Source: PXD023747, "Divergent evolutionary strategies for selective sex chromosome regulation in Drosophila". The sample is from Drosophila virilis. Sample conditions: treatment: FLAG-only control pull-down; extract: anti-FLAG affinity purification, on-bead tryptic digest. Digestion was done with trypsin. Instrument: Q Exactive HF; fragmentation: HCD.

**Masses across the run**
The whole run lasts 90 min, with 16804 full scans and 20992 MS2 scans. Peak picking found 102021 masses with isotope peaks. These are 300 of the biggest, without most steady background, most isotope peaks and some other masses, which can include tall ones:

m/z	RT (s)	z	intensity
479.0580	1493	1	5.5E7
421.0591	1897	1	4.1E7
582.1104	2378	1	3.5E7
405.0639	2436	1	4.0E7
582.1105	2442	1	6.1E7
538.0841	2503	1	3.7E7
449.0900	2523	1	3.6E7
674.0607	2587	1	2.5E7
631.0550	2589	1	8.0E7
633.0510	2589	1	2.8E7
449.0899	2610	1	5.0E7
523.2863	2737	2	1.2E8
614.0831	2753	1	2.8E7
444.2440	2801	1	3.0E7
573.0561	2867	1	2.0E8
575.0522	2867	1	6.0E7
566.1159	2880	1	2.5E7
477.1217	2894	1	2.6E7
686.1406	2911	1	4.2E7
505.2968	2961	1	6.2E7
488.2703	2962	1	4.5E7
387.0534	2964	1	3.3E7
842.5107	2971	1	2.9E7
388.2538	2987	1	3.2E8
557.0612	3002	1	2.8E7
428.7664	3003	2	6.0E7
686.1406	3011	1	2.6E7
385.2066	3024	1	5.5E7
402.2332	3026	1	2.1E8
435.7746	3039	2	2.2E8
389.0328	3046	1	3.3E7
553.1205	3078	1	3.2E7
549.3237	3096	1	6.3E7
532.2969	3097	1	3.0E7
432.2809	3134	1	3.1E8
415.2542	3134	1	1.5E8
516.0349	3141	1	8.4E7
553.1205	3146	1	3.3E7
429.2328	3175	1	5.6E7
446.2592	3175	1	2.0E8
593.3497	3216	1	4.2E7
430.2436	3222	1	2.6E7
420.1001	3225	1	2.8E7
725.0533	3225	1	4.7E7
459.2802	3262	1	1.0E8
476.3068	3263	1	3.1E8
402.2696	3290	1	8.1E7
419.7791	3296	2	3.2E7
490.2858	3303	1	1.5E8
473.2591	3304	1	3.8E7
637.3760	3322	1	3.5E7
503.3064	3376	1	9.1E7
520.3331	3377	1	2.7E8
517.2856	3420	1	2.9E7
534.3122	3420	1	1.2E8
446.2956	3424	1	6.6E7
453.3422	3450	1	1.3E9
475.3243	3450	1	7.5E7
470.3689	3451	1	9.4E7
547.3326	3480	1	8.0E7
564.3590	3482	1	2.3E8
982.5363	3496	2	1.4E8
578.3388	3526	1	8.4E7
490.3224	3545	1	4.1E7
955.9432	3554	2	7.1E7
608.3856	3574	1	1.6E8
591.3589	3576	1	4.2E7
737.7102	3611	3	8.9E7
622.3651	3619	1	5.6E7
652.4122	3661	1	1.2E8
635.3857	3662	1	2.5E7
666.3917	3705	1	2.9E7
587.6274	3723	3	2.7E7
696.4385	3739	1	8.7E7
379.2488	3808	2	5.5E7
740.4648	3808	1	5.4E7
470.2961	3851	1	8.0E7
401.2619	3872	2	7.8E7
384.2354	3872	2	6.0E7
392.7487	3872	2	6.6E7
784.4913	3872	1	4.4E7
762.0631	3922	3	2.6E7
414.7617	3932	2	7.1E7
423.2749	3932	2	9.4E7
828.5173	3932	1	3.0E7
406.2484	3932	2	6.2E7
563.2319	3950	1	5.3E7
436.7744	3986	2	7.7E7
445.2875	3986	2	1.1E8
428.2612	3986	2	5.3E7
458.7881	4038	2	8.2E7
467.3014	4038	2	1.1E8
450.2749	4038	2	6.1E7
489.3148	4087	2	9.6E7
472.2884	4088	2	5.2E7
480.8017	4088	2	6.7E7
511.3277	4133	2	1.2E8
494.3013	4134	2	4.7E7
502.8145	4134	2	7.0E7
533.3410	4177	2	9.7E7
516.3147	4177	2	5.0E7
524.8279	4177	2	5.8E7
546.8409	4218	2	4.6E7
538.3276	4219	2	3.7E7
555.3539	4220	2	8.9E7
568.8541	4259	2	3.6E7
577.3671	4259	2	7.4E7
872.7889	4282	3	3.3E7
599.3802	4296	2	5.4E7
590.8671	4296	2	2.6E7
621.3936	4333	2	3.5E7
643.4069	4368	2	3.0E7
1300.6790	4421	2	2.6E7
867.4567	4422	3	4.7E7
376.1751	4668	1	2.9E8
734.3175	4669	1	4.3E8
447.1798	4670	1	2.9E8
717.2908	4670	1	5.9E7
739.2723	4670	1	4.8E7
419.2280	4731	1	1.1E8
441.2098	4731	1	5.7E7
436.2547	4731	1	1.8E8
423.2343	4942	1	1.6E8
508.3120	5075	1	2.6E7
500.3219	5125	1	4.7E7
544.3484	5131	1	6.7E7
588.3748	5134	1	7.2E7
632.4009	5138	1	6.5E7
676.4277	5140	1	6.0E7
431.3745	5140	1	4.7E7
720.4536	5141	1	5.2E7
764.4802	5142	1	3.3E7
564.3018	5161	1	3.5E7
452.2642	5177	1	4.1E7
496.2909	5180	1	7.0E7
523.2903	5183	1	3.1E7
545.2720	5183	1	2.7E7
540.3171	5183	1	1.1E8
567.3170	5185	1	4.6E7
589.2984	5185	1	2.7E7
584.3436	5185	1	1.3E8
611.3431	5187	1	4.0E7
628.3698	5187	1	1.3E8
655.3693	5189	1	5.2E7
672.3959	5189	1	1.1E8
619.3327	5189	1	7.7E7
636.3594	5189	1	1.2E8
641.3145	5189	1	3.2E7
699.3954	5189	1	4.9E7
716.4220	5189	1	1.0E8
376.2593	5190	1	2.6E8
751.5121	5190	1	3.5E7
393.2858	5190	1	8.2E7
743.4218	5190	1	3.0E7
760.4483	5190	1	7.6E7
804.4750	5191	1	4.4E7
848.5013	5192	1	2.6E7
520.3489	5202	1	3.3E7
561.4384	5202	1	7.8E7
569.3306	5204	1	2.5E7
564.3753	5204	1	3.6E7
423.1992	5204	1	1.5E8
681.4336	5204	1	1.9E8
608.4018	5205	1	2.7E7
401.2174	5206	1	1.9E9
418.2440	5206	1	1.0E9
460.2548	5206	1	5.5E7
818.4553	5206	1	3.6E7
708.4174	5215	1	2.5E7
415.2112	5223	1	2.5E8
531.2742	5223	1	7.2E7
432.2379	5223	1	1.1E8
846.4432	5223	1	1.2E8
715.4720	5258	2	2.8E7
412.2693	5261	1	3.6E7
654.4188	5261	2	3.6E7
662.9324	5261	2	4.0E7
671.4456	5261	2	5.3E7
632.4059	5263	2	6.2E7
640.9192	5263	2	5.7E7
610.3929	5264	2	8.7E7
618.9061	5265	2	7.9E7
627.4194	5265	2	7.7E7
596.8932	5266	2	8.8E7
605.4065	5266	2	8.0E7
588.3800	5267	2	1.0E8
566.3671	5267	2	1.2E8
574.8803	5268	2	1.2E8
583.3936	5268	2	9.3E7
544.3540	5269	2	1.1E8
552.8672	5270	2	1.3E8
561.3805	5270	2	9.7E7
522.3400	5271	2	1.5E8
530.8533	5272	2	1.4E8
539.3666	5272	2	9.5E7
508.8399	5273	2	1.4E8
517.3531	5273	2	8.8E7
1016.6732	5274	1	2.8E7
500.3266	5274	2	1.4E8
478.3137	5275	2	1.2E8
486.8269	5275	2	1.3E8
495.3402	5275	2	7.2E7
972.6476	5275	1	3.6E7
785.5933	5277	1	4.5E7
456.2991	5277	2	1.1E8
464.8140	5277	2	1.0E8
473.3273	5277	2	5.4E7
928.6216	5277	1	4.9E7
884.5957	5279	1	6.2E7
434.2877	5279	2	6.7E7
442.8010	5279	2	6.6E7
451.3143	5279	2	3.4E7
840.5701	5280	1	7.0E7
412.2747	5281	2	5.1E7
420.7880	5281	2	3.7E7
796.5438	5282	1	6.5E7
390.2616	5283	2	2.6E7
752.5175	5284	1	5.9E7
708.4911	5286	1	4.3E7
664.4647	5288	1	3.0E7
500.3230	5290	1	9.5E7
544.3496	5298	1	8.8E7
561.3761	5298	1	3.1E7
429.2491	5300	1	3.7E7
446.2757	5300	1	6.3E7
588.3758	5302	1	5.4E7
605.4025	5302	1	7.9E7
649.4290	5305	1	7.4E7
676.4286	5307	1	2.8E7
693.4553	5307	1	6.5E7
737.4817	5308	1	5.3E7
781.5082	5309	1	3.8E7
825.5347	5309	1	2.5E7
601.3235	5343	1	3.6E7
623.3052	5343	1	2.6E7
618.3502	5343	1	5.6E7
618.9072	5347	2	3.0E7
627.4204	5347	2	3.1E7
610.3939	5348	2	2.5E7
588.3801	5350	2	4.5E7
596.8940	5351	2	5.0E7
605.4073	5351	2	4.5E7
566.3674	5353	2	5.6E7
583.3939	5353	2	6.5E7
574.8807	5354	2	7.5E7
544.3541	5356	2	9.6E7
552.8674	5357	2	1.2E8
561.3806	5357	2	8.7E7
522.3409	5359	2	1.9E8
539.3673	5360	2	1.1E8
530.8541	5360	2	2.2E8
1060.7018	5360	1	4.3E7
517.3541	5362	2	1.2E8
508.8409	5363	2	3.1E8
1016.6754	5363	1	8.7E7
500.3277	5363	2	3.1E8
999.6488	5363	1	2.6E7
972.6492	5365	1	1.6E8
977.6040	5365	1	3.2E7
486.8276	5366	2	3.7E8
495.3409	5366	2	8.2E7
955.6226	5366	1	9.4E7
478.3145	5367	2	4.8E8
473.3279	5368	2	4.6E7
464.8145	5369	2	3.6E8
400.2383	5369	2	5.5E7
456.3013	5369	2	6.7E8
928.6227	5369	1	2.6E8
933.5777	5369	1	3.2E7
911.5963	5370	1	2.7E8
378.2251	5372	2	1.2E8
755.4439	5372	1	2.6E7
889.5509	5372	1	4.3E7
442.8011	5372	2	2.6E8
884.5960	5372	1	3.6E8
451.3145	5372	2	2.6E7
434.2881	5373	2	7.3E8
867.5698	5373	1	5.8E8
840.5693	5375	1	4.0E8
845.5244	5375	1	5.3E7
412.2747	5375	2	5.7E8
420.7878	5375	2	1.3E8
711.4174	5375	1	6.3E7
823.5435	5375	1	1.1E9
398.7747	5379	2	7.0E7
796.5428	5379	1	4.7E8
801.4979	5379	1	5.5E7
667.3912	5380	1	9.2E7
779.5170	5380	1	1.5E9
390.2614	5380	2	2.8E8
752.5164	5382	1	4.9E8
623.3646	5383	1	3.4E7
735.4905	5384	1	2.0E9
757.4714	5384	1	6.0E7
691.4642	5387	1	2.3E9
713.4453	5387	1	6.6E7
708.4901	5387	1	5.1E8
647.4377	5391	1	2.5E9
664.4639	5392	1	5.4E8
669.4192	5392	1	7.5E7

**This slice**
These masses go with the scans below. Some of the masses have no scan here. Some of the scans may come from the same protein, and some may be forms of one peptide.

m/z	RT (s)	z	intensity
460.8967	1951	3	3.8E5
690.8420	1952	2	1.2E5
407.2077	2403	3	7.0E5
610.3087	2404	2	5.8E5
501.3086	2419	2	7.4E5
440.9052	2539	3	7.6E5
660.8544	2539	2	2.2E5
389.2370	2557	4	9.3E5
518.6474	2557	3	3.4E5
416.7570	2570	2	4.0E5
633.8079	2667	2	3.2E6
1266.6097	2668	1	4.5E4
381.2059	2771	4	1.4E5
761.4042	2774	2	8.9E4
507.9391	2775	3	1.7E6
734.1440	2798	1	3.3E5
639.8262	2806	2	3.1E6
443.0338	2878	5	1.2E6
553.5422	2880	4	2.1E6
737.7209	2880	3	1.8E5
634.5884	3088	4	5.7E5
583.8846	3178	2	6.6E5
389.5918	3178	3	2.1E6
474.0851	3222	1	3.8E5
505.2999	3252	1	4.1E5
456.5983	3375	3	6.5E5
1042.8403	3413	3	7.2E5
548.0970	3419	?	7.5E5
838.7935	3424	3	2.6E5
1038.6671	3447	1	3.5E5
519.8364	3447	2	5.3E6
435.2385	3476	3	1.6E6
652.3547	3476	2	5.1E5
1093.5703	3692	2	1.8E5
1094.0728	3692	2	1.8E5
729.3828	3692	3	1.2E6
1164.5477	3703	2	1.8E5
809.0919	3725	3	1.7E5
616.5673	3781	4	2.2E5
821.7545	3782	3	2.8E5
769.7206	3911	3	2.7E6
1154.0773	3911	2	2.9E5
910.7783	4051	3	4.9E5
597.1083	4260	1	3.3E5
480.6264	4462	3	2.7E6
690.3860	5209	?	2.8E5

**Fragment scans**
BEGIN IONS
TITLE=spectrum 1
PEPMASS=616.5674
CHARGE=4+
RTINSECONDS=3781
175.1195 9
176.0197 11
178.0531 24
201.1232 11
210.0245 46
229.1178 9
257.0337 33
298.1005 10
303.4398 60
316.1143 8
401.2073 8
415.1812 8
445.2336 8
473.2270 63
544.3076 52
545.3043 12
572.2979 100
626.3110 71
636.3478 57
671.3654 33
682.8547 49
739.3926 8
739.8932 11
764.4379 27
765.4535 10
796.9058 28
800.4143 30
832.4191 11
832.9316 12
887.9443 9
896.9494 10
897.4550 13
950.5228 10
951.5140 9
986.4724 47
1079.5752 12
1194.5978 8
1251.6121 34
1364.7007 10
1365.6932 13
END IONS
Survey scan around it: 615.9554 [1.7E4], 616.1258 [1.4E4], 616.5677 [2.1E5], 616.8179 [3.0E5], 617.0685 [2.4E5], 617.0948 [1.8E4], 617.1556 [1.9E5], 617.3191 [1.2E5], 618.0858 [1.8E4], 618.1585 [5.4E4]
Peak assignments: 175.1195 = y1, 636.3478 = y5, 764.4379 = y6, 950.5228 = y7, 1079.5752 = y8, 1194.5978 = y9, 1251.6121 = y10, 626.3110 = y10 2+, 1364.7007 = y11, 682.8547 = y11 2+, 739.3926 = y12 2+, 796.9058 = y13 2+, 832.4191 = y14 2+, 896.9494 = y15 2+, 473.2270 = b4, 572.2979 = b5, 671.3654 = b6, 800.4143 = b7, 986.4724 = b9, 887.9443 = y15-H2O 2+, 445.2336 = a4, 544.3076 = a5, 201.1232 = int VE-CO, 229.1178 = int VE, 316.1143 = int EAD, 415.1812 = int VEAD, 739.8932 = y12 2+ isotope, 897.4550 = y15 2+ isotope, 1365.6932 = y11 isotope
Assignment: RMGQVVEADILGDEWKGYQLR
Confidence: firm
From: 40S ribosomal protein S6 (Dvir\GJ15976, B4MAT3)

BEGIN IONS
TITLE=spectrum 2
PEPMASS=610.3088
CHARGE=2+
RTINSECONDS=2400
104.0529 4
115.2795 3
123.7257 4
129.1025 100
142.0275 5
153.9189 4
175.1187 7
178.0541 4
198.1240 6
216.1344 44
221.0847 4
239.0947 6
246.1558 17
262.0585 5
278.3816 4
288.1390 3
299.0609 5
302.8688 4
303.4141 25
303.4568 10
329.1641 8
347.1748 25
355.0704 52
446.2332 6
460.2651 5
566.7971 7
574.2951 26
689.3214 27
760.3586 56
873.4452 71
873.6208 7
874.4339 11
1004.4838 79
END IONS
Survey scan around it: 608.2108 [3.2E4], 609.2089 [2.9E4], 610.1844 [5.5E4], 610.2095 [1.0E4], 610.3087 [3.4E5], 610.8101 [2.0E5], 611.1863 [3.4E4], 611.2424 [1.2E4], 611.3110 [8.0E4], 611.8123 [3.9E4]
Peak assignments: 175.1187 = y1, 246.1558 = y2, 446.2332 = y4, 574.2951 = y5, 689.3214 = y6, 760.3586 = y7, 873.4452 = y8, 1004.4838 = y9, 566.7971 = y10 2+, 216.1344 = b2, 347.1748 = b3, 198.1240 = b2-H2O, 329.1641 = b3-H2O, 104.0529 = imm M
Assignment: SKMLADQAEAR
Confidence: firm
From: Ribosomal protein L19 (Dvir\GJ22263, B4LL16)

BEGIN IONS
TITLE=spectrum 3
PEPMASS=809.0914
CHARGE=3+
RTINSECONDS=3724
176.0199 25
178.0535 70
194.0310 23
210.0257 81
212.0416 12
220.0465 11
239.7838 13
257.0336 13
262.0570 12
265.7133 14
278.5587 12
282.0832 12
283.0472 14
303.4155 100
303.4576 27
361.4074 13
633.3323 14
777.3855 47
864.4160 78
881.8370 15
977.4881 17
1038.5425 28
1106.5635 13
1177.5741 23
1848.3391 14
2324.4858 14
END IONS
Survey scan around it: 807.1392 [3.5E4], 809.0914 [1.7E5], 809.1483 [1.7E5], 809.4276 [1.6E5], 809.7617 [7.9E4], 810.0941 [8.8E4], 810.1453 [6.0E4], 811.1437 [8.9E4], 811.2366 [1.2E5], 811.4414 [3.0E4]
Peak assignments: 633.3323 = y6, 777.3855 = y8, 864.4160 = y9, 977.4881 = y10, 1177.5741 = y12, 1038.5425 = b9
Assignment: [Gln->pyro-Glu]-QKLKAEDLEPIAELSGSSNLGSR
Confidence: good
From: U4/U6.U5 tri-snRNP-associated protein 1 (Dvir\GJ17470, B4LQI3)

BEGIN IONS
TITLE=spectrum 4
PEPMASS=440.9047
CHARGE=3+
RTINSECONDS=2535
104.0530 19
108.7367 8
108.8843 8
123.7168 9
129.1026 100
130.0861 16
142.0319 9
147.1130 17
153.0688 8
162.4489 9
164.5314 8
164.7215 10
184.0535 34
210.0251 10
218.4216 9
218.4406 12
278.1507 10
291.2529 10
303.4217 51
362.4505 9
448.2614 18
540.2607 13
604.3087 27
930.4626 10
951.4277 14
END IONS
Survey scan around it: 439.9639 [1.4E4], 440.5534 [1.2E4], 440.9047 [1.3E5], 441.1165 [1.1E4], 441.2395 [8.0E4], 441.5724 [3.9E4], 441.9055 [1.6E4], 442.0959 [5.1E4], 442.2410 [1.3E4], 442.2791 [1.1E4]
Peak assignments: 147.1130 = y1, 278.1507 = y2, 448.2614 = y4, 951.4277 = y8, 540.2607 = y9 2+, 604.3087 = y10 2+, 930.4626 = b8, 129.1026 = y1-H2O, 130.0861 = y1-NH3, 104.0530 = imm M
Assignment: LKKMEQDGLMK
Confidence: firm
From: U4/U6.U5 tri-snRNP-associated protein 1 (Dvir\GJ17470, B4LQI3)

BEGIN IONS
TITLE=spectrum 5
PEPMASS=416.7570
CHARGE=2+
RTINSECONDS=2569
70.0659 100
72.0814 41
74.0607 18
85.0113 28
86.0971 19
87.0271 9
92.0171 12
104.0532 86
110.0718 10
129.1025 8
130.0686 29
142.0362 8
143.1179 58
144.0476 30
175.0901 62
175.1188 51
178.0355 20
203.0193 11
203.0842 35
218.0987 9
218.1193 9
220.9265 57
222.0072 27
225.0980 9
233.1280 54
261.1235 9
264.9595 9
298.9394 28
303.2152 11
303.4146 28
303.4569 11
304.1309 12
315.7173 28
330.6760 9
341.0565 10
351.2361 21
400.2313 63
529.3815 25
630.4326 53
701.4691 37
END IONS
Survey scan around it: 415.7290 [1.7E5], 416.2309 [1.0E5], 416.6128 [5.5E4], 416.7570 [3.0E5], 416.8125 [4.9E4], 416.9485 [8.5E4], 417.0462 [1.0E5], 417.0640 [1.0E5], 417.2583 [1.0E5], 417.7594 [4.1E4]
Peak assignments: 175.1188 = y1, 303.2152 = y2, 529.3815 = y4, 630.4326 = y5, 315.7173 = y5 2+, 701.4691 = y6, 351.2361 = y6 2+, 203.0842 = b2, 304.1309 = b3, 175.0901 = a2, 74.0607 = imm T, 86.0971 = imm L/I, 104.0532 = imm M
Assignment: MATILKR
Confidence: fair
From: Nucleolar GTP-binding protein 1 (Dvir\GJ21086, B4LN40), if the peptide is right

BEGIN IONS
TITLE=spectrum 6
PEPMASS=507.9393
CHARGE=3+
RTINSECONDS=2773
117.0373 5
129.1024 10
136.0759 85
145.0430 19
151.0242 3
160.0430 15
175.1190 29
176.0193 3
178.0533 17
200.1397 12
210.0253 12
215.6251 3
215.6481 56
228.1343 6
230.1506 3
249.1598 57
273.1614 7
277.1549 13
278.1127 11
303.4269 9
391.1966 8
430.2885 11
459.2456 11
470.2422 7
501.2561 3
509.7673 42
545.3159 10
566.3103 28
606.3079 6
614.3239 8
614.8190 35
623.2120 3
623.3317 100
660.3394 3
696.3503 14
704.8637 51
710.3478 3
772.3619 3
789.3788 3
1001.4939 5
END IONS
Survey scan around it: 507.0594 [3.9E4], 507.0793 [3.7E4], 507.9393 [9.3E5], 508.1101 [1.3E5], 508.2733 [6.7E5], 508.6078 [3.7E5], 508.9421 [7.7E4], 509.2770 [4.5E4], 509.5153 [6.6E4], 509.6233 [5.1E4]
Peak assignments: 175.1190 = y1, 430.2885 = y3, 215.6481 = y3 2+, 545.3159 = y4, 273.1614 = y4 2+, 660.3394 = y5, 789.3788 = y6, 459.2456 = y7 2+, 509.7673 = y8 2+, 566.3103 = y9 2+, 623.3317 = y10 2+, 704.8637 = y11 2+, 470.2422 = y11 3+, 277.1549 = b2, 391.1966 = b3, 772.3619 = y6-NH3, 1001.4939 = y8-NH3, 501.2561 = y8-NH3 2+, 614.3239 = y10-H2O 2+, 614.8190 = y10-NH3 2+, 696.3503 = y11-NH3 2+, 249.1598 = a2, 200.1397 = int NL-CO, 228.1343 = int NL, 230.1506 = int TK, 278.1127 = int YN, 136.0759 = imm Y
Assignment: LYNLTKEDDVRR
Confidence: firm
From: 40S ribosomal protein S6 (Dvir\GJ15976, B4MAT3)

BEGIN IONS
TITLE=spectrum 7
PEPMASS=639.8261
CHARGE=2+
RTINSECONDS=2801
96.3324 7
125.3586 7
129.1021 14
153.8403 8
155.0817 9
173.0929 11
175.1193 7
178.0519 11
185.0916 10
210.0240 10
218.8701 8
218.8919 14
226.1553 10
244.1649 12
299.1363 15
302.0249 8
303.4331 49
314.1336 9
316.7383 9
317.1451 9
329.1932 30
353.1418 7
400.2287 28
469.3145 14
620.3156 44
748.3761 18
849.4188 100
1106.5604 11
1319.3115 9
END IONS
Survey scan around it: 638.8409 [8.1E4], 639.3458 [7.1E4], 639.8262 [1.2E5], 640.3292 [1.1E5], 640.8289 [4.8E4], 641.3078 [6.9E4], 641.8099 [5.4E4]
Peak assignments: 175.1193 = y1, 329.1932 = y3, 400.2287 = y4, 620.3156 = y6, 748.3761 = y7, 849.4188 = y8, 1106.5604 = y11, 173.0929 = b2, 317.1451 = b4, 155.0817 = b2-H2O, 299.1363 = b4-H2O
Assignment: ATGSITQGYAPGR
Confidence: firm
From: G protein pathway suppressor 2 (Dvir\GJ15122, B4MFB1)

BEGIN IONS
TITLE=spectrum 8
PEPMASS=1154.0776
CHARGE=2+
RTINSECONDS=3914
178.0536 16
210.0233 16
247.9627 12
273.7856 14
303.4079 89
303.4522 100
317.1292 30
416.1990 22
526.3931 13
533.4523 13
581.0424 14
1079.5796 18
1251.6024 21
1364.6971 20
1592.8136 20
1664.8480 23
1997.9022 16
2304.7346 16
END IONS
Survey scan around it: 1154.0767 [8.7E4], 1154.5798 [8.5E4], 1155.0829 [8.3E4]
Against scan 1, this peptide measures about 156.10 Da lighter. Shared peaks include that scan's y8, y10 and y11. Moved by the same mass: scan 1's b4 to 317.1292 (b3 here), b5 to 416.1990 (b4 here).
Peak assignments: 1079.5796 = y8, 1251.6024 = y10, 1364.6971 = y11, 1592.8136 = y13, 317.1292 = b3, 416.1990 = b4
Assignment: MGQVVEADILGDEWKGYQLR
Confidence: good
From: 40S ribosomal protein S6 (Dvir\GJ15976, B4MAT3)

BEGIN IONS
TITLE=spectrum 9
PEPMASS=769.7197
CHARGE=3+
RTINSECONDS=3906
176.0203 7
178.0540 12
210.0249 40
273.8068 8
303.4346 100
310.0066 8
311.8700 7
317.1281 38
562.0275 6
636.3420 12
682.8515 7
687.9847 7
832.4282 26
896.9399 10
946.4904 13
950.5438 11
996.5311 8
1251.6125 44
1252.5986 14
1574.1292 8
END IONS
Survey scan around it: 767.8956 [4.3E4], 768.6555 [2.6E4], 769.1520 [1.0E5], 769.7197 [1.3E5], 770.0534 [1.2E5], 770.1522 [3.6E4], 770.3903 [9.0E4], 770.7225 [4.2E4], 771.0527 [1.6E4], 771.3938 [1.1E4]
Relative to scan 1, the neutral mass is about 156.10 Da lighter. The peaks in common include that scan's y5, y10, y11 2+, y14 2+ and y15 2+. Moved by the same mass: that scan's b4 to 317.1281 (b3 here).
Peak assignments: 636.3420 = y5, 1251.6125 = y10, 682.8515 = y11 2+, 832.4282 = y14 2+, 896.9399 = y15 2+, 946.4904 = y16 2+, 317.1281 = b3
Assignment: MGQVVEADILGDEWKGYQLR
Confidence: good
From: 40S ribosomal protein S6 (Dvir\GJ15976, B4MAT3)

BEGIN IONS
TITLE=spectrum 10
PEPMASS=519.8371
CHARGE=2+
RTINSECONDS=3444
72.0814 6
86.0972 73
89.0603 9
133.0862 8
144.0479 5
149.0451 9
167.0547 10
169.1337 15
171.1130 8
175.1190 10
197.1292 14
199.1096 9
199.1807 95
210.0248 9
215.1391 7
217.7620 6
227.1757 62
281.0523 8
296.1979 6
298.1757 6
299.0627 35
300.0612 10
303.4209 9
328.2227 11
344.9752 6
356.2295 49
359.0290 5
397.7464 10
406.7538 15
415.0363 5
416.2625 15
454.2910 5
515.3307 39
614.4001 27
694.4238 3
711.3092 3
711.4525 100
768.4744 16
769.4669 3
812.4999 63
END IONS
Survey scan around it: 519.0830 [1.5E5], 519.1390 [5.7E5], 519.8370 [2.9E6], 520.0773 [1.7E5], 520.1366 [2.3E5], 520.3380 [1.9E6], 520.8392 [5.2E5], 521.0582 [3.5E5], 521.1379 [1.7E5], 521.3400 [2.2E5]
Peak assignments: 175.1190 = y1, 416.2625 = y3, 515.3307 = y4, 614.4001 = y5, 711.4525 = y6, 356.2295 = y6 2+, 812.4999 = y7, 406.7538 = y7 2+, 227.1757 = b2, 328.2227 = b3, 694.4238 = y6-NH3, 397.7464 = y7-H2O 2+, 454.2910 = y8-H2O 2+, 199.1807 = a2, 169.1337 = int PV-CO, 171.1130 = int TP-CO, 197.1292 = int PV, 199.1096 = int TP, 215.1391 = int IT, 296.1979 = int PVV, 298.1757 = int TPV, 72.0814 = imm V, 86.0972 = imm L/I
Assignment: LITPVVLQR
Confidence: firm
From: 40S ribosomal protein S6 (Dvir\GJ15976, B4MAT3)

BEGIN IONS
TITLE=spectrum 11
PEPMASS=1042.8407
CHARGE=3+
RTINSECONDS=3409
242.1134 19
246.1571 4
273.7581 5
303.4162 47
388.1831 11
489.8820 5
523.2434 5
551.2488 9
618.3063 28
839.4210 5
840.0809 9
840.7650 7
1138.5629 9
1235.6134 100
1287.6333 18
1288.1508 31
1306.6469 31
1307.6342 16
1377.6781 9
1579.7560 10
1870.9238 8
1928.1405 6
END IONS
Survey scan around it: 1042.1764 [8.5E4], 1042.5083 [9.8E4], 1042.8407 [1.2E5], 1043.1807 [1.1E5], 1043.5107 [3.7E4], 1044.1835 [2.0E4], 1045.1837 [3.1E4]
Peak assignments: 246.1571 = y2, 839.4210 = y7, 1138.5629 = y10, 1235.6134 = y11, 618.3063 = y11 2+, 1306.6469 = y12, 1377.6781 = y13, 1579.7560 = y15, 1870.9238 = y17, 1287.6333 = y24 2+, 388.1831 = b4, 551.2488 = b5, 242.1134 = b3-H2O
Assignment: STAQYPSTGTLFYQTTAAPPTTQHQAEAR selected as M+2
Confidence: good
From: G protein pathway suppressor 2 (Dvir\GJ15122, B4MFB1)

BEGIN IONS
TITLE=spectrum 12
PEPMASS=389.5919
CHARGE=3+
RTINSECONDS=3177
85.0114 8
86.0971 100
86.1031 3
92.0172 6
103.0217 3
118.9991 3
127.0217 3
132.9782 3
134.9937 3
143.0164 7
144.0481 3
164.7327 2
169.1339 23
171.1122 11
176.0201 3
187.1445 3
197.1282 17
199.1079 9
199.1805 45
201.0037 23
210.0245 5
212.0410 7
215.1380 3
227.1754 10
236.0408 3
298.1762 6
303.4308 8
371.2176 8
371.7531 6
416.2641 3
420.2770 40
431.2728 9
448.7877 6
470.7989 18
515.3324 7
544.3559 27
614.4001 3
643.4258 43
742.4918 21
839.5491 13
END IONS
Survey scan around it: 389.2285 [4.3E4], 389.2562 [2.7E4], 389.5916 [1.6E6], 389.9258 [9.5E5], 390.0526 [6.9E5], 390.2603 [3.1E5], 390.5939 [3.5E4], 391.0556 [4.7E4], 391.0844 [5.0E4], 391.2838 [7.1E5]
Compared with scan 10, the neutral mass is about 128.09 Da heavier. The peaks in common include scan 10's b2. Shifted by that mass, divided by the ion's charge: that scan's y3 to 544.3559 (y4 here), y4 to 643.4258 (y5 here), y5 to 742.4918 (y6 here), y6 to 839.5491 (y7 here), y6 2+ to 420.2770 (y7 2+ here).
Peak assignments: 431.2728 = y3, 544.3559 = y4, 643.4258 = y5, 742.4918 = y6, 371.7531 = y6 2+, 839.5491 = y7, 420.2770 = y7 2+, 470.7989 = y8 2+, 227.1754 = b2, 199.1805 = a2, 169.1339 = int PV-CO, 171.1122 = int TP-CO, 187.1445 = int IT-CO, 197.1282 = int PV, 199.1079 = int TP, 215.1380 = int IT, 298.1762 = int TPV, 86.0971 = imm L/I
Assignment: LITPVVLQRK
Confidence: firm
From: 40S ribosomal protein S6 (Dvir\GJ15976, B4MAT3)

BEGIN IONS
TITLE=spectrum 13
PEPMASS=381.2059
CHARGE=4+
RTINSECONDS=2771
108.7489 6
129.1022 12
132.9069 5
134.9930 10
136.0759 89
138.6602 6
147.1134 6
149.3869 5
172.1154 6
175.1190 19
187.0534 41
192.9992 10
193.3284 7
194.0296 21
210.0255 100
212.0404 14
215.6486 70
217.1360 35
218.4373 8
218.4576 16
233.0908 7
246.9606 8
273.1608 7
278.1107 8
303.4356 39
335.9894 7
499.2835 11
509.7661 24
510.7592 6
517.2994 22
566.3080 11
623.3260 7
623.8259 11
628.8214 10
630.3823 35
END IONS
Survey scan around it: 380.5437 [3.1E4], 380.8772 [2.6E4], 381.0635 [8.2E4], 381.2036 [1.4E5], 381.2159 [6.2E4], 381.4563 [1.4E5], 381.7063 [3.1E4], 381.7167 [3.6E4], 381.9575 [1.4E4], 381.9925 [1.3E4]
Same neutral mass as scan 6, in a different charge state and at about the same time. Recurring here: that scan's y1, y3 2+, y4 2+, y8 2+, y9 2+ and y10 2+.
Peak assignments: 175.1190 = y1, 215.6486 = y3 2+, 273.1608 = y4 2+, 509.7661 = y8 2+, 566.3080 = y9 2+, 623.3260 = y10 2+, 136.0759 = imm Y
Assignment: LYNLTKEDDVRR
Confidence: firm
From: 40S ribosomal protein S6 (Dvir\GJ15976, B4MAT3)

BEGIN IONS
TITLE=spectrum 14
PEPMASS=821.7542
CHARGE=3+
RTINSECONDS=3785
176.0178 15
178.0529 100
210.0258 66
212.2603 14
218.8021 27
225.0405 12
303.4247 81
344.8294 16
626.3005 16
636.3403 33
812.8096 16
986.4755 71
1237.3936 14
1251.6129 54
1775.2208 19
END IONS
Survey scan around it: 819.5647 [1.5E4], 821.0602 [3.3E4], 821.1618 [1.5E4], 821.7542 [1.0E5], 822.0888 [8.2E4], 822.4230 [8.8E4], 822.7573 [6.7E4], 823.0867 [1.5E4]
The same neutral mass as scan 1, in a different charge state and at about the same time. The peaks in common include that scan's b9, y5, y10 and y10 2+.
Peak assignments: 636.3403 = y5, 1251.6129 = y10, 626.3005 = y10 2+, 986.4755 = b9
Assignment: RMGQVVEADILGDEWKGYQLR
Confidence: tentative
From: 40S ribosomal protein S6 (Dvir\GJ15976, B4MAT3), if the peptide is right

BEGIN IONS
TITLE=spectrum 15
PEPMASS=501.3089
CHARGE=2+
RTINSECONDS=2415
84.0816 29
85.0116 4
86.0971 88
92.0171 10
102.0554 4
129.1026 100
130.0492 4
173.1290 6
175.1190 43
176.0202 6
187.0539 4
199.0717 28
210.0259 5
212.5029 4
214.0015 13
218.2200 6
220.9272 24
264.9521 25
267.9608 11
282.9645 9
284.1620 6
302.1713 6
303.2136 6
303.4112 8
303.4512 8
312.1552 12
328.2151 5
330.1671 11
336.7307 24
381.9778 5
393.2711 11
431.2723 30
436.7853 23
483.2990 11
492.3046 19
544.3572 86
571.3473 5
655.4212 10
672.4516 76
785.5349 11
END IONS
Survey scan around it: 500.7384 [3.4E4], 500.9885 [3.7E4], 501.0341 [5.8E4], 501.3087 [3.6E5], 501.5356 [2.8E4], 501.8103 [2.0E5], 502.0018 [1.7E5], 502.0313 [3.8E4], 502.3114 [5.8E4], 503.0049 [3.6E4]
Peak assignments: 175.1190 = y1, 303.2136 = y2, 431.2723 = y3, 544.3572 = y4, 672.4516 = y5, 336.7307 = y5 2+, 785.5349 = y6, 393.2711 = y6 2+, 436.7853 = y7 2+, 130.0492 = b1, 330.1671 = b3, 571.3473 = b5, 655.4212 = y5-NH3, 328.2151 = y5-NH3 2+, 199.0717 = b2-H2O, 312.1552 = b3-H2O, 102.0554 = a1, 302.1713 = a3, 492.3046 = prec-H2O 2+, 84.0816 = imm K-NH3, 86.0971 = imm L/I
Assignment: [Acetyl]-SSLKLQKR
Confidence: firm
From: Ribosomal protein L19 (Dvir\GJ22263, B4LL16)

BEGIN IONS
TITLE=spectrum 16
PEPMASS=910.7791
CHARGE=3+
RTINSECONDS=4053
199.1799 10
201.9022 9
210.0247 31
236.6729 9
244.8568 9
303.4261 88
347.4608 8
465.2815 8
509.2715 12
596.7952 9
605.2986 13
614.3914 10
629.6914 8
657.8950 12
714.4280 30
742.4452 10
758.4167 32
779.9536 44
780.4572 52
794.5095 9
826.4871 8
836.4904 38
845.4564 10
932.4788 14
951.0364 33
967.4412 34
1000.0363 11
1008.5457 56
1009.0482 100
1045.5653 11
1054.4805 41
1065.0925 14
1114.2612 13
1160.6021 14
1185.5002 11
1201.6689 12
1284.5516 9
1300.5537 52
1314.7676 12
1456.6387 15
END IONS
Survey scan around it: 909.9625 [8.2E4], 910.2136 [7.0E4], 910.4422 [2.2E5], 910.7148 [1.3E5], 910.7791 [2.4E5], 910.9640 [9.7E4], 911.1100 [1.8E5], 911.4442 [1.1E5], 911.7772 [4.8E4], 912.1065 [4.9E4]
Peak assignments: 509.2715 = y4, 967.4412 = y9, 1054.4805 = y10, 1185.5002 = y11, 1300.5537 = y12, 1456.6387 = y14, 614.3914 = b6, 742.4452 = b7, 1160.6021 = b11
Assignment: SVSKLVQTMEGLGVDMSGSENANFTK selected as M+1
Confidence: good
From: Nucleolar GTP-binding protein 1 (Dvir\GJ21086, B4LN40)

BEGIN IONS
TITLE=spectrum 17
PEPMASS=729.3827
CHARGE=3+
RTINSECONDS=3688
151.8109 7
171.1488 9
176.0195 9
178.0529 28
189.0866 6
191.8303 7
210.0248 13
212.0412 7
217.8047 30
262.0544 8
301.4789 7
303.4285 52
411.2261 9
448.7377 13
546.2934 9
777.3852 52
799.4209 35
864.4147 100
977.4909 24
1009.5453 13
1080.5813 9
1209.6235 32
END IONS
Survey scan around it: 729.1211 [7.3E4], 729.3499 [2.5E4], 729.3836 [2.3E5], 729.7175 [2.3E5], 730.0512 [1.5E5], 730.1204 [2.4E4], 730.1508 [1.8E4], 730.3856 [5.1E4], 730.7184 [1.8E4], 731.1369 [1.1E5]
Peak assignments: 546.2934 = y5, 864.4147 = y9, 977.4909 = y10, 448.7377 = b8 2+, 1009.5453 = b9, 1080.5813 = b10, 1209.6235 = b11
Assignment: LKAEDLEPIAELSGSSNLGSR
Confidence: good
From: U4/U6.U5 tri-snRNP-associated protein 1 (Dvir\GJ17470, B4LQI3)

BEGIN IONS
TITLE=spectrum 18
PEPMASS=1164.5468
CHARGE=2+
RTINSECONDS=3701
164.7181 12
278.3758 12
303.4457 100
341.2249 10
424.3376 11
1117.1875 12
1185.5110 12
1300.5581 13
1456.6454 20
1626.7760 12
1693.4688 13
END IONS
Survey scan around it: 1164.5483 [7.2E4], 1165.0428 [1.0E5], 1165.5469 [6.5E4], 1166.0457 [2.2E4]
Peak assignments: 1185.5110 = y11, 1300.5581 = y12, 1456.6454 = y14, 341.2249 = b3
Assignment: LVQTMEGLGVDMSGSENANFTK
Confidence: tentative
From: Nucleolar GTP-binding protein 1 (Dvir\GJ21086, B4LN40), if the peptide is right

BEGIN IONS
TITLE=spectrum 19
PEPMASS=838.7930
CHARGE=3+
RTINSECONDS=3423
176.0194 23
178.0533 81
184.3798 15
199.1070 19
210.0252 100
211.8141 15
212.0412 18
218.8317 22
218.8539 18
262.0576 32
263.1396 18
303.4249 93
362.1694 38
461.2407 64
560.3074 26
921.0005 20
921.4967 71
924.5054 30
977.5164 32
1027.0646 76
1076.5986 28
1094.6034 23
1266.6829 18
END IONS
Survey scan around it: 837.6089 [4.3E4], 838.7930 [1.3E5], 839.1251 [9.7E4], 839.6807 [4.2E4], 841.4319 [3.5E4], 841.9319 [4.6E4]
Peak assignments: 924.5054 = y9, 1094.6034 = y11, 1266.6829 = y13, 921.0005 = y19 2+, 977.5164 = y20 2+, 1027.0646 = y21 2+, 1076.5986 = y22 2+, 199.1070 = b2, 362.1694 = b3, 461.2407 = b4, 560.3074 = b5, 263.1396 = int YV, 921.4967 = y19 2+ isotope
Assignment: TPYVVLSGSNKTTAGISGASISKFK selected as M+1
Confidence: good
From: U4/U6.U5 tri-snRNP-associated protein 1 (Dvir\GJ17470, B4LQI3)

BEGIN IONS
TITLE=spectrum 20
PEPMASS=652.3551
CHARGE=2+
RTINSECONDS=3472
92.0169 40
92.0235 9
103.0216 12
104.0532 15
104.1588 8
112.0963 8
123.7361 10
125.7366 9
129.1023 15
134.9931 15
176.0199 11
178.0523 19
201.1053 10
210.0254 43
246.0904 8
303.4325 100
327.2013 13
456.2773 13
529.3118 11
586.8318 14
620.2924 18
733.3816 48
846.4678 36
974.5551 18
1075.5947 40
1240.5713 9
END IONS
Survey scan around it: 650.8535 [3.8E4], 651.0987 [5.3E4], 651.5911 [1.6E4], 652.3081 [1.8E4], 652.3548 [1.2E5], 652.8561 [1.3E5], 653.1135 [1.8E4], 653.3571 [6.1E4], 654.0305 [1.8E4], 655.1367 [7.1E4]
Peak assignments: 620.2924 = y4, 733.3816 = y5, 846.4678 = y6, 974.5551 = y7, 1075.5947 = y8, 586.8318 = y9 2+, 529.3118 = y8-H2O 2+, 201.1053 = a2, 327.2013 = int PTK, 104.0532 = imm M
Assignment: MPTKLLWMQR
Confidence: firm
From: Ribosomal protein L19 (Dvir\GJ22263, B4LL16)

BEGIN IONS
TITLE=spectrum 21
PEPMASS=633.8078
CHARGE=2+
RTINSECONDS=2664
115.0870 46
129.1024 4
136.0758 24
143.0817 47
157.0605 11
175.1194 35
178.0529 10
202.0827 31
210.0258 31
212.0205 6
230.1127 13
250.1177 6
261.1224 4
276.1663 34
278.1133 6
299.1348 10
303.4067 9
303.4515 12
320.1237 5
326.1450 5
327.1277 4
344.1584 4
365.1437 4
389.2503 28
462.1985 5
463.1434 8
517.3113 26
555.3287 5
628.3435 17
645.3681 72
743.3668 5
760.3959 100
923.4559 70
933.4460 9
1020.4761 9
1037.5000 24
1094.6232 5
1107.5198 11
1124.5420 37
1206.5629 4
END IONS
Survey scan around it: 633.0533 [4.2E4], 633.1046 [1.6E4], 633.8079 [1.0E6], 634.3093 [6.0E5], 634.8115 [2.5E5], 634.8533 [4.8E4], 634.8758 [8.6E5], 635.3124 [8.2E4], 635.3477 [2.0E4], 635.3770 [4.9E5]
Peak assignments: 175.1194 = y1, 276.1663 = y2, 389.2503 = y3, 517.3113 = y4, 645.3681 = y5, 760.3959 = y6, 923.4559 = y7, 1037.5000 = y8, 1124.5420 = y9, 143.0817 = b2, 230.1127 = b3, 344.1584 = b4, 628.3435 = y5-NH3, 743.3668 = y6-NH3, 1020.4761 = y8-NH3, 1107.5198 = y9-NH3, 326.1450 = b4-H2O, 327.1277 = b4-NH3, 115.0870 = a2, 202.0827 = int SN, 250.1177 = int NY-CO, 278.1133 = int NY, 365.1437 = int SNY, 136.0758 = imm Y
Assignment: AASNYDQQLTR
Confidence: firm
From: G protein pathway suppressor 2 (Dvir\GJ15122, B4MFB1)

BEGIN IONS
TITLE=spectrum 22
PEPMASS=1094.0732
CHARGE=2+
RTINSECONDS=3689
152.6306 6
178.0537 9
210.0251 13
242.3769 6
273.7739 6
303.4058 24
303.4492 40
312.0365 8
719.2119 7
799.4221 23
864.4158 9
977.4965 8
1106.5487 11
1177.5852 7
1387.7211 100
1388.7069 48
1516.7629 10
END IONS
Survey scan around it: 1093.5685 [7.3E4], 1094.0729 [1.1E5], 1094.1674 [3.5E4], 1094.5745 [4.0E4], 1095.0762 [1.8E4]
Peak assignments: 864.4158 = y9, 977.4965 = y10, 1106.5487 = y11, 1177.5852 = y12, 1387.7211 = y14, 1516.7629 = y15, 799.4221 = b7
Assignment: LKAEDLEPIAELSGSSNLGSR selected as M+1
Confidence: good
From: U4/U6.U5 tri-snRNP-associated protein 1 (Dvir\GJ17470, B4LQI3)

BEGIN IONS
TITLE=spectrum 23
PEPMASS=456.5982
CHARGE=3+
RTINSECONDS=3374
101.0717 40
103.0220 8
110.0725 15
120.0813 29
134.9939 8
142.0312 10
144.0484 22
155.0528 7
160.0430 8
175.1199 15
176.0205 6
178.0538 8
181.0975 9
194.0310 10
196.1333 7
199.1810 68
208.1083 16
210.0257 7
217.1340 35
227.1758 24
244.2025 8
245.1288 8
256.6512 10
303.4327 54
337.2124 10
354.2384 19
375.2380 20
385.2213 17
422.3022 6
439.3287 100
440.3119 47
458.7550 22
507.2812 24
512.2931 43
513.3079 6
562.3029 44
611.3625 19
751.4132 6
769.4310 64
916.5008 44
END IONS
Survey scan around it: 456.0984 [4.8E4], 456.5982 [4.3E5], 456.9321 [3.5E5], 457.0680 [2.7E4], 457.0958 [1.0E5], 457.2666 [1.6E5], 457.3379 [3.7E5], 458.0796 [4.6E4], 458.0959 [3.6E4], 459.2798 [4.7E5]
Peak assignments: 175.1199 = y1, 375.2380 = y3, 512.2931 = y4, 256.6512 = y4 2+, 611.3625 = y5, 769.4310 = y7, 385.2213 = y7 2+, 916.5008 = y8, 458.7550 = y8 2+, 507.2812 = y9 2+, 227.1758 = b2, 751.4132 = y7-H2O, 562.3029 = y10-H2O 2+, 199.1810 = a2, 217.1340 = int PF-CO, 245.1288 = int PF, 101.0717 = imm Q, 110.0725 = imm H, 120.0813 = imm F
Assignment: LLQPFGTVHSIR
Confidence: firm
From: RRM domain-containing protein (Dvir\GJ23196, B4M006)

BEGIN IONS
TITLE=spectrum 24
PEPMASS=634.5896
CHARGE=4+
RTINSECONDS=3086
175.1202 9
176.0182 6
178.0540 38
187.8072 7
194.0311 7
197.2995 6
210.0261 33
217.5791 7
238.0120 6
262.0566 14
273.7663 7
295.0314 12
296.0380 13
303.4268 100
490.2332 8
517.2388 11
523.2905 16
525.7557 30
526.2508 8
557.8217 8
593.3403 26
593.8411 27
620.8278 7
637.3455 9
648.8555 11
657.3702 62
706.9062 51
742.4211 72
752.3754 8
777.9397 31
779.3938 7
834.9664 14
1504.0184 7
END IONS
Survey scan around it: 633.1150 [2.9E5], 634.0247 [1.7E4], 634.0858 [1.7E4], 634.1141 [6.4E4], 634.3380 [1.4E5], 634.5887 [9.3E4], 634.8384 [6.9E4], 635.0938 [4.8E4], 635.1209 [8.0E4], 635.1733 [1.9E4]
Peak assignments: 175.1202 = y1, 557.8217 = y10 2+, 593.3403 = y11 2+, 657.3702 = y12 2+, 706.9062 = y13 2+, 742.4211 = y14 2+, 777.9397 = y15 2+, 834.9664 = y16 2+, 523.2905 = b6, 648.8555 = y12-NH3 2+, 593.8411 = y11 2+ isotope
Assignment: PPASAVNNNNAAVQAAAAERAEKLR selected as M+2
Confidence: good
From: G protein pathway suppressor 2 (Dvir\GJ15122, B4MFB1)

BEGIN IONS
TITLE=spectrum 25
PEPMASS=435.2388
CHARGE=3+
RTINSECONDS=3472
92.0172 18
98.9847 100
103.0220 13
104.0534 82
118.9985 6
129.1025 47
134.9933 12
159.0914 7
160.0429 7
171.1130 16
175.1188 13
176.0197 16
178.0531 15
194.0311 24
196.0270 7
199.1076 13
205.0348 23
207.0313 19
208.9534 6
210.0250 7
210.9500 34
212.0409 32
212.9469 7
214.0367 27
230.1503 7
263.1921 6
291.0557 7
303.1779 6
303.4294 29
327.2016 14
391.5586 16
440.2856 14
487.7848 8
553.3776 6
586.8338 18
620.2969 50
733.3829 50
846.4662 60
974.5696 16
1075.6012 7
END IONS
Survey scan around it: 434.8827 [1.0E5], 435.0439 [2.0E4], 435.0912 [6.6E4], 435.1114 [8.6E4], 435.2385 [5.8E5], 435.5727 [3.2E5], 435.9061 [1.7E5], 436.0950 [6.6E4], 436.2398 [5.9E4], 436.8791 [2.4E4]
The same neutral mass as scan 20, in a different charge state and at about the same time. Shared peaks include scan 20's y4, y5, y6, y7, y8 and y9 2+.
Peak assignments: 175.1188 = y1, 303.1779 = y2, 620.2969 = y4, 733.3829 = y5, 846.4662 = y6, 974.5696 = y7, 487.7848 = y7 2+, 1075.6012 = y8, 586.8338 = y9 2+, 391.5586 = y9 3+, 327.2016 = int PTK, 440.2856 = int PTKL, 104.0534 = imm M, 159.0914 = imm W
Assignment: MPTKLLWMQR
Confidence: firm
From: Ribosomal protein L19 (Dvir\GJ22263, B4LL16)

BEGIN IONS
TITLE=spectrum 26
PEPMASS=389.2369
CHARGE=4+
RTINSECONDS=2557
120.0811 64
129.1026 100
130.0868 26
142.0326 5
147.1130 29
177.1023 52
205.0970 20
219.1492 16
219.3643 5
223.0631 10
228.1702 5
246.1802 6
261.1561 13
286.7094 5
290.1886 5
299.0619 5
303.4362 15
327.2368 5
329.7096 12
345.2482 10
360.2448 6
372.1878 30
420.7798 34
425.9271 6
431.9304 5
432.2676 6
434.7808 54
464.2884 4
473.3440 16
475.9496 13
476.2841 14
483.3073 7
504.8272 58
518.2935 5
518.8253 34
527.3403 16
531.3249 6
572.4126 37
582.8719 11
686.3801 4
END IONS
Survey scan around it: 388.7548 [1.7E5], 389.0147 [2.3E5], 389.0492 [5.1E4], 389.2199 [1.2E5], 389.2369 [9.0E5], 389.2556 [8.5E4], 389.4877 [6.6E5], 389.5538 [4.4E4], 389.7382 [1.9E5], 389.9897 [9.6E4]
Peak assignments: 147.1130 = y1, 261.1561 = y2, 518.2935 = y4, 686.3801 = y6, 329.7096 = b5 2+, 434.7808 = b7 2+, 290.1886 = b7 3+, 483.3073 = b8 2+, 518.8253 = b9 2+, 582.8719 = b10 2+, 431.9304 = b11 3+, 129.1026 = y1-H2O, 130.0868 = y1-NH3, 372.1878 = y3-H2O, 219.1492 = a2, 120.0811 = imm F, 432.2676 = b11 3+ isotope
Assignment: FVVRRPLPAKENK
Confidence: firm
From: 40S ribosomal protein S6 (Dvir\GJ15976, B4MAT3)

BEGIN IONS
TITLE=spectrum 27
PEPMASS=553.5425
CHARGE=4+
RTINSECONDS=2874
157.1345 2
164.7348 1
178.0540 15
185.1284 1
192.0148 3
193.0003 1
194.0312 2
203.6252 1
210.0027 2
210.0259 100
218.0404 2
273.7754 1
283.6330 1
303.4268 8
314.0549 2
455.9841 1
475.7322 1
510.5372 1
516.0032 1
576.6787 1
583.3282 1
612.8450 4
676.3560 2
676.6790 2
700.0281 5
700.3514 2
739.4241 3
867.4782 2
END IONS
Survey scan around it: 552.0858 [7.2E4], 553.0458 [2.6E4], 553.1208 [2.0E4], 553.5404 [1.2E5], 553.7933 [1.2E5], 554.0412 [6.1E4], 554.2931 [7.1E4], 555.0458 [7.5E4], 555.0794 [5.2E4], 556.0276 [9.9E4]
Peak assignments: 583.3282 = y5, 739.4241 = y7, 867.4782 = y8, 676.3560 = y19 3+, 700.0281 = y20 3+, 185.1284 = b2, 157.1345 = a2
Assignment: IAGGNDKQGFPMKQGVLTHGR
Confidence: good
From: 40S ribosomal protein S6 (Dvir\GJ15976, B4MAT3)

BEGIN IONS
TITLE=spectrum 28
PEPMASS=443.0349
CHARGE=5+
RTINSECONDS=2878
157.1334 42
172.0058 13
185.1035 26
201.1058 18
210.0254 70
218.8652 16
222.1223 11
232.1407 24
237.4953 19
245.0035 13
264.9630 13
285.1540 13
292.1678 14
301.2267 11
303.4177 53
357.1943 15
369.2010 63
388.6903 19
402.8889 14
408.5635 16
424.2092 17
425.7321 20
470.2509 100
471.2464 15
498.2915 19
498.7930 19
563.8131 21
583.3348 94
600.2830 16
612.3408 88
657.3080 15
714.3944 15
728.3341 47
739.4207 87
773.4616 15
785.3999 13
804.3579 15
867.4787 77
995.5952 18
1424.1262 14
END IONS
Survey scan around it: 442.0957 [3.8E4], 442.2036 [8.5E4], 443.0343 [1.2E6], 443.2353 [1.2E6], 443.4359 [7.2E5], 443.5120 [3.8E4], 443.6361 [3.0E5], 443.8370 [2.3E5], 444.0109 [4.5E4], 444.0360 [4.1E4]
Same neutral mass as scan 27, at another charge and at about the same time. The peaks in common include scan 27's y5, y7 and y8.
Peak assignments: 232.1407 = y2, 369.2010 = y3, 185.1035 = y3 2+, 470.2509 = y4, 583.3348 = y5, 292.1678 = y5 2+, 739.4207 = y7, 867.4787 = y8, 498.2915 = y9 2+, 563.8131 = y10 2+, 612.3408 = y11 2+, 408.5635 = y11 3+, 714.3944 = y13 2+, 425.7321 = y8-NH3 2+, 600.2830 = b12-NH3 2+, 157.1334 = a2, 357.1943 = int PMK, 498.7930 = y9 2+ isotope
Assignment: IAGGNDKQGFPMKQGVLTHGR
Confidence: firm
From: 40S ribosomal protein S6 (Dvir\GJ15976, B4MAT3)

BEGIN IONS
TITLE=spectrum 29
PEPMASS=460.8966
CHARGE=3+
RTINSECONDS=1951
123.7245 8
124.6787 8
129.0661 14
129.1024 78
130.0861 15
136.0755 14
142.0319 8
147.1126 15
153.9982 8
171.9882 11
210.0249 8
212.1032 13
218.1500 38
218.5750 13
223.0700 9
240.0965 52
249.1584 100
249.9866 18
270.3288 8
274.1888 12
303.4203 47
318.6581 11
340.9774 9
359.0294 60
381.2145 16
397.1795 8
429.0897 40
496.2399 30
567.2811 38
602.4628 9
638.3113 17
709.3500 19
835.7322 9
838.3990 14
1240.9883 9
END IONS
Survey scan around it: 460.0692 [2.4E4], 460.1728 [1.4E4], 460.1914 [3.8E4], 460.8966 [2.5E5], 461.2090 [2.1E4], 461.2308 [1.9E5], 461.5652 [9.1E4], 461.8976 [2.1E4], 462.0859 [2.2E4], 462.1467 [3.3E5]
Peak assignments: 147.1126 = y1, 218.1500 = y2, 381.2145 = y3, 496.2399 = y4, 567.2811 = y5, 638.3113 = y6, 709.3500 = y7, 838.3990 = y8, 129.1024 = y1-H2O, 130.0861 = y1-NH3, 240.0965 = b2-NH3, 397.1795 = b4-H2O, 136.0755 = imm Y
Assignment: QQASKEAAADYAK
Confidence: firm
From: 40S ribosomal protein S6 (Dvir\GJ15976, B4MAT3)

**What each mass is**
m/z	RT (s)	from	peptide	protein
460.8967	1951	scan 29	QQASKEAAADYAK	40S ribosomal protein S6 (B4MAT3)
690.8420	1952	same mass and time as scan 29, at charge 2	QQASKEAAADYAK	40S ribosomal protein S6 (B4MAT3)
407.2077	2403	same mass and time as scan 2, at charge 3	SKMLADQAEAR	Ribosomal protein L19 (B4LL16)
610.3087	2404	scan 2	SKMLADQAEAR	Ribosomal protein L19 (B4LL16)
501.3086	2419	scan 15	[Acetyl]-SSLKLQKR	Ribosomal protein L19 (B4LL16)
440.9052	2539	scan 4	LKKMEQDGLMK	U4/U6.U5 tri-snRNP-associated protein 1 (B4LQI3)
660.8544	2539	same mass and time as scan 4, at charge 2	LKKMEQDGLMK	U4/U6.U5 tri-snRNP-associated protein 1 (B4LQI3)
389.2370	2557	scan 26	FVVRRPLPAKENK	40S ribosomal protein S6 (B4MAT3)
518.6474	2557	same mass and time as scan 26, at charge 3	FVVRRPLPAKENK	40S ribosomal protein S6 (B4MAT3)
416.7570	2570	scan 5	MATILKR (uncertain)	Nucleolar GTP-binding protein 1 (B4LN40), if the peptide is right
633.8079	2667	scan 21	AASNYDQQLTR	G protein pathway suppressor 2 (B4MFB1)
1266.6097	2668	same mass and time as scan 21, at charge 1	AASNYDQQLTR	G protein pathway suppressor 2 (B4MFB1)
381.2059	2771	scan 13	LYNLTKEDDVRR	40S ribosomal protein S6 (B4MAT3)
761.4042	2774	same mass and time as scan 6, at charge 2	LYNLTKEDDVRR	40S ribosomal protein S6 (B4MAT3)
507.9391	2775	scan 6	LYNLTKEDDVRR	40S ribosomal protein S6 (B4MAT3)
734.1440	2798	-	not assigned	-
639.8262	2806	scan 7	ATGSITQGYAPGR	G protein pathway suppressor 2 (B4MFB1)
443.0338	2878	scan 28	IAGGNDKQGFPMKQGVLTHGR	40S ribosomal protein S6 (B4MAT3)
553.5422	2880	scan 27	IAGGNDKQGFPMKQGVLTHGR	40S ribosomal protein S6 (B4MAT3)
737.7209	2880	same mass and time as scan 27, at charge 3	IAGGNDKQGFPMKQGVLTHGR	40S ribosomal protein S6 (B4MAT3)
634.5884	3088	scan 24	PPASAVNNNNAAVQAAAAERAEKLR selected as M+2	G protein pathway suppressor 2 (B4MFB1)
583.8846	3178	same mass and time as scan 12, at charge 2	LITPVVLQRK	40S ribosomal protein S6 (B4MAT3)
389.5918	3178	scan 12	LITPVVLQRK	40S ribosomal protein S6 (B4MAT3)
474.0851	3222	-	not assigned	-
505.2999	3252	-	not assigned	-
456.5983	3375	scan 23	LLQPFGTVHSIR	RRM domain-containing protein (B4M006)
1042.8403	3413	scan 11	STAQYPSTGTLFYQTTAAPPTTQHQAEAR selected as M+2	G protein pathway suppressor 2 (B4MFB1)
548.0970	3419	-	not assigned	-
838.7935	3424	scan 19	TPYVVLSGSNKTTAGISGASISKFK selected as M+1	U4/U6.U5 tri-snRNP-associated protein 1 (B4LQI3)
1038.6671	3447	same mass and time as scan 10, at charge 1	LITPVVLQR	40S ribosomal protein S6 (B4MAT3)
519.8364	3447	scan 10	LITPVVLQR	40S ribosomal protein S6 (B4MAT3)
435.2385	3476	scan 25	MPTKLLWMQR	Ribosomal protein L19 (B4LL16)
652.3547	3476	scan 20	MPTKLLWMQR	Ribosomal protein L19 (B4LL16)
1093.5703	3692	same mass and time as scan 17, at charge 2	LKAEDLEPIAELSGSSNLGSR	U4/U6.U5 tri-snRNP-associated protein 1 (B4LQI3)
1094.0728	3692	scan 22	LKAEDLEPIAELSGSSNLGSR selected as M+1	U4/U6.U5 tri-snRNP-associated protein 1 (B4LQI3)
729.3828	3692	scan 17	LKAEDLEPIAELSGSSNLGSR	U4/U6.U5 tri-snRNP-associated protein 1 (B4LQI3)
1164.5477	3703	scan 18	LVQTMEGLGVDMSGSENANFTK (uncertain)	Nucleolar GTP-binding protein 1 (B4LN40), if the peptide is right
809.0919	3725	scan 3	[Gln->pyro-Glu]-QKLKAEDLEPIAELSGSSNLGSR	U4/U6.U5 tri-snRNP-associated protein 1 (B4LQI3)
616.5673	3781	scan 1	RMGQVVEADILGDEWKGYQLR	40S ribosomal protein S6 (B4MAT3)
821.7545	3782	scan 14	RMGQVVEADILGDEWKGYQLR (uncertain)	40S ribosomal protein S6 (B4MAT3), if the peptide is right
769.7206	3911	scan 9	MGQVVEADILGDEWKGYQLR	40S ribosomal protein S6 (B4MAT3)
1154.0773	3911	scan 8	MGQVVEADILGDEWKGYQLR	40S ribosomal protein S6 (B4MAT3)
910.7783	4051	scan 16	SVSKLVQTMEGLGVDMSGSENANFTK selected as M+1	Nucleolar GTP-binding protein 1 (B4LN40)
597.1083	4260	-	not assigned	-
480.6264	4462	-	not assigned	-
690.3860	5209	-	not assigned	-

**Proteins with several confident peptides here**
- Scans 1, 6, 8, 9, 10, 12, 13, 26, 27, 28 and 29: 8 peptides of 40S ribosomal protein S6 (Dvir\GJ15976, B4MAT3). These scans cover residues 31-72, 144-168, 180-189 and 200-212 of its 248 residues. Scan 14 may belong here too.
- Scans 2, 15, 20 and 25: 3 peptides of Ribosomal protein L19 (Dvir\GJ22263, B4LL16). These scans cover residues 2-9, 89-98 and 152-162 of its 203 residues.
- Scans 3, 4, 17, 19 and 22: 4 peptides of U4/U6.U5 tri-snRNP-associated protein 1 (Dvir\GJ17470, B4LQI3). These scans cover residues 590-612, 903-913 and 937-961 of its 961 residues.
- Scans 7, 11, 21 and 24: 4 peptides of G protein pathway suppressor 2 (Dvir\GJ15122, B4MFB1). These scans cover residues 2-26, 195-223 and 366-389 of its 418 residues.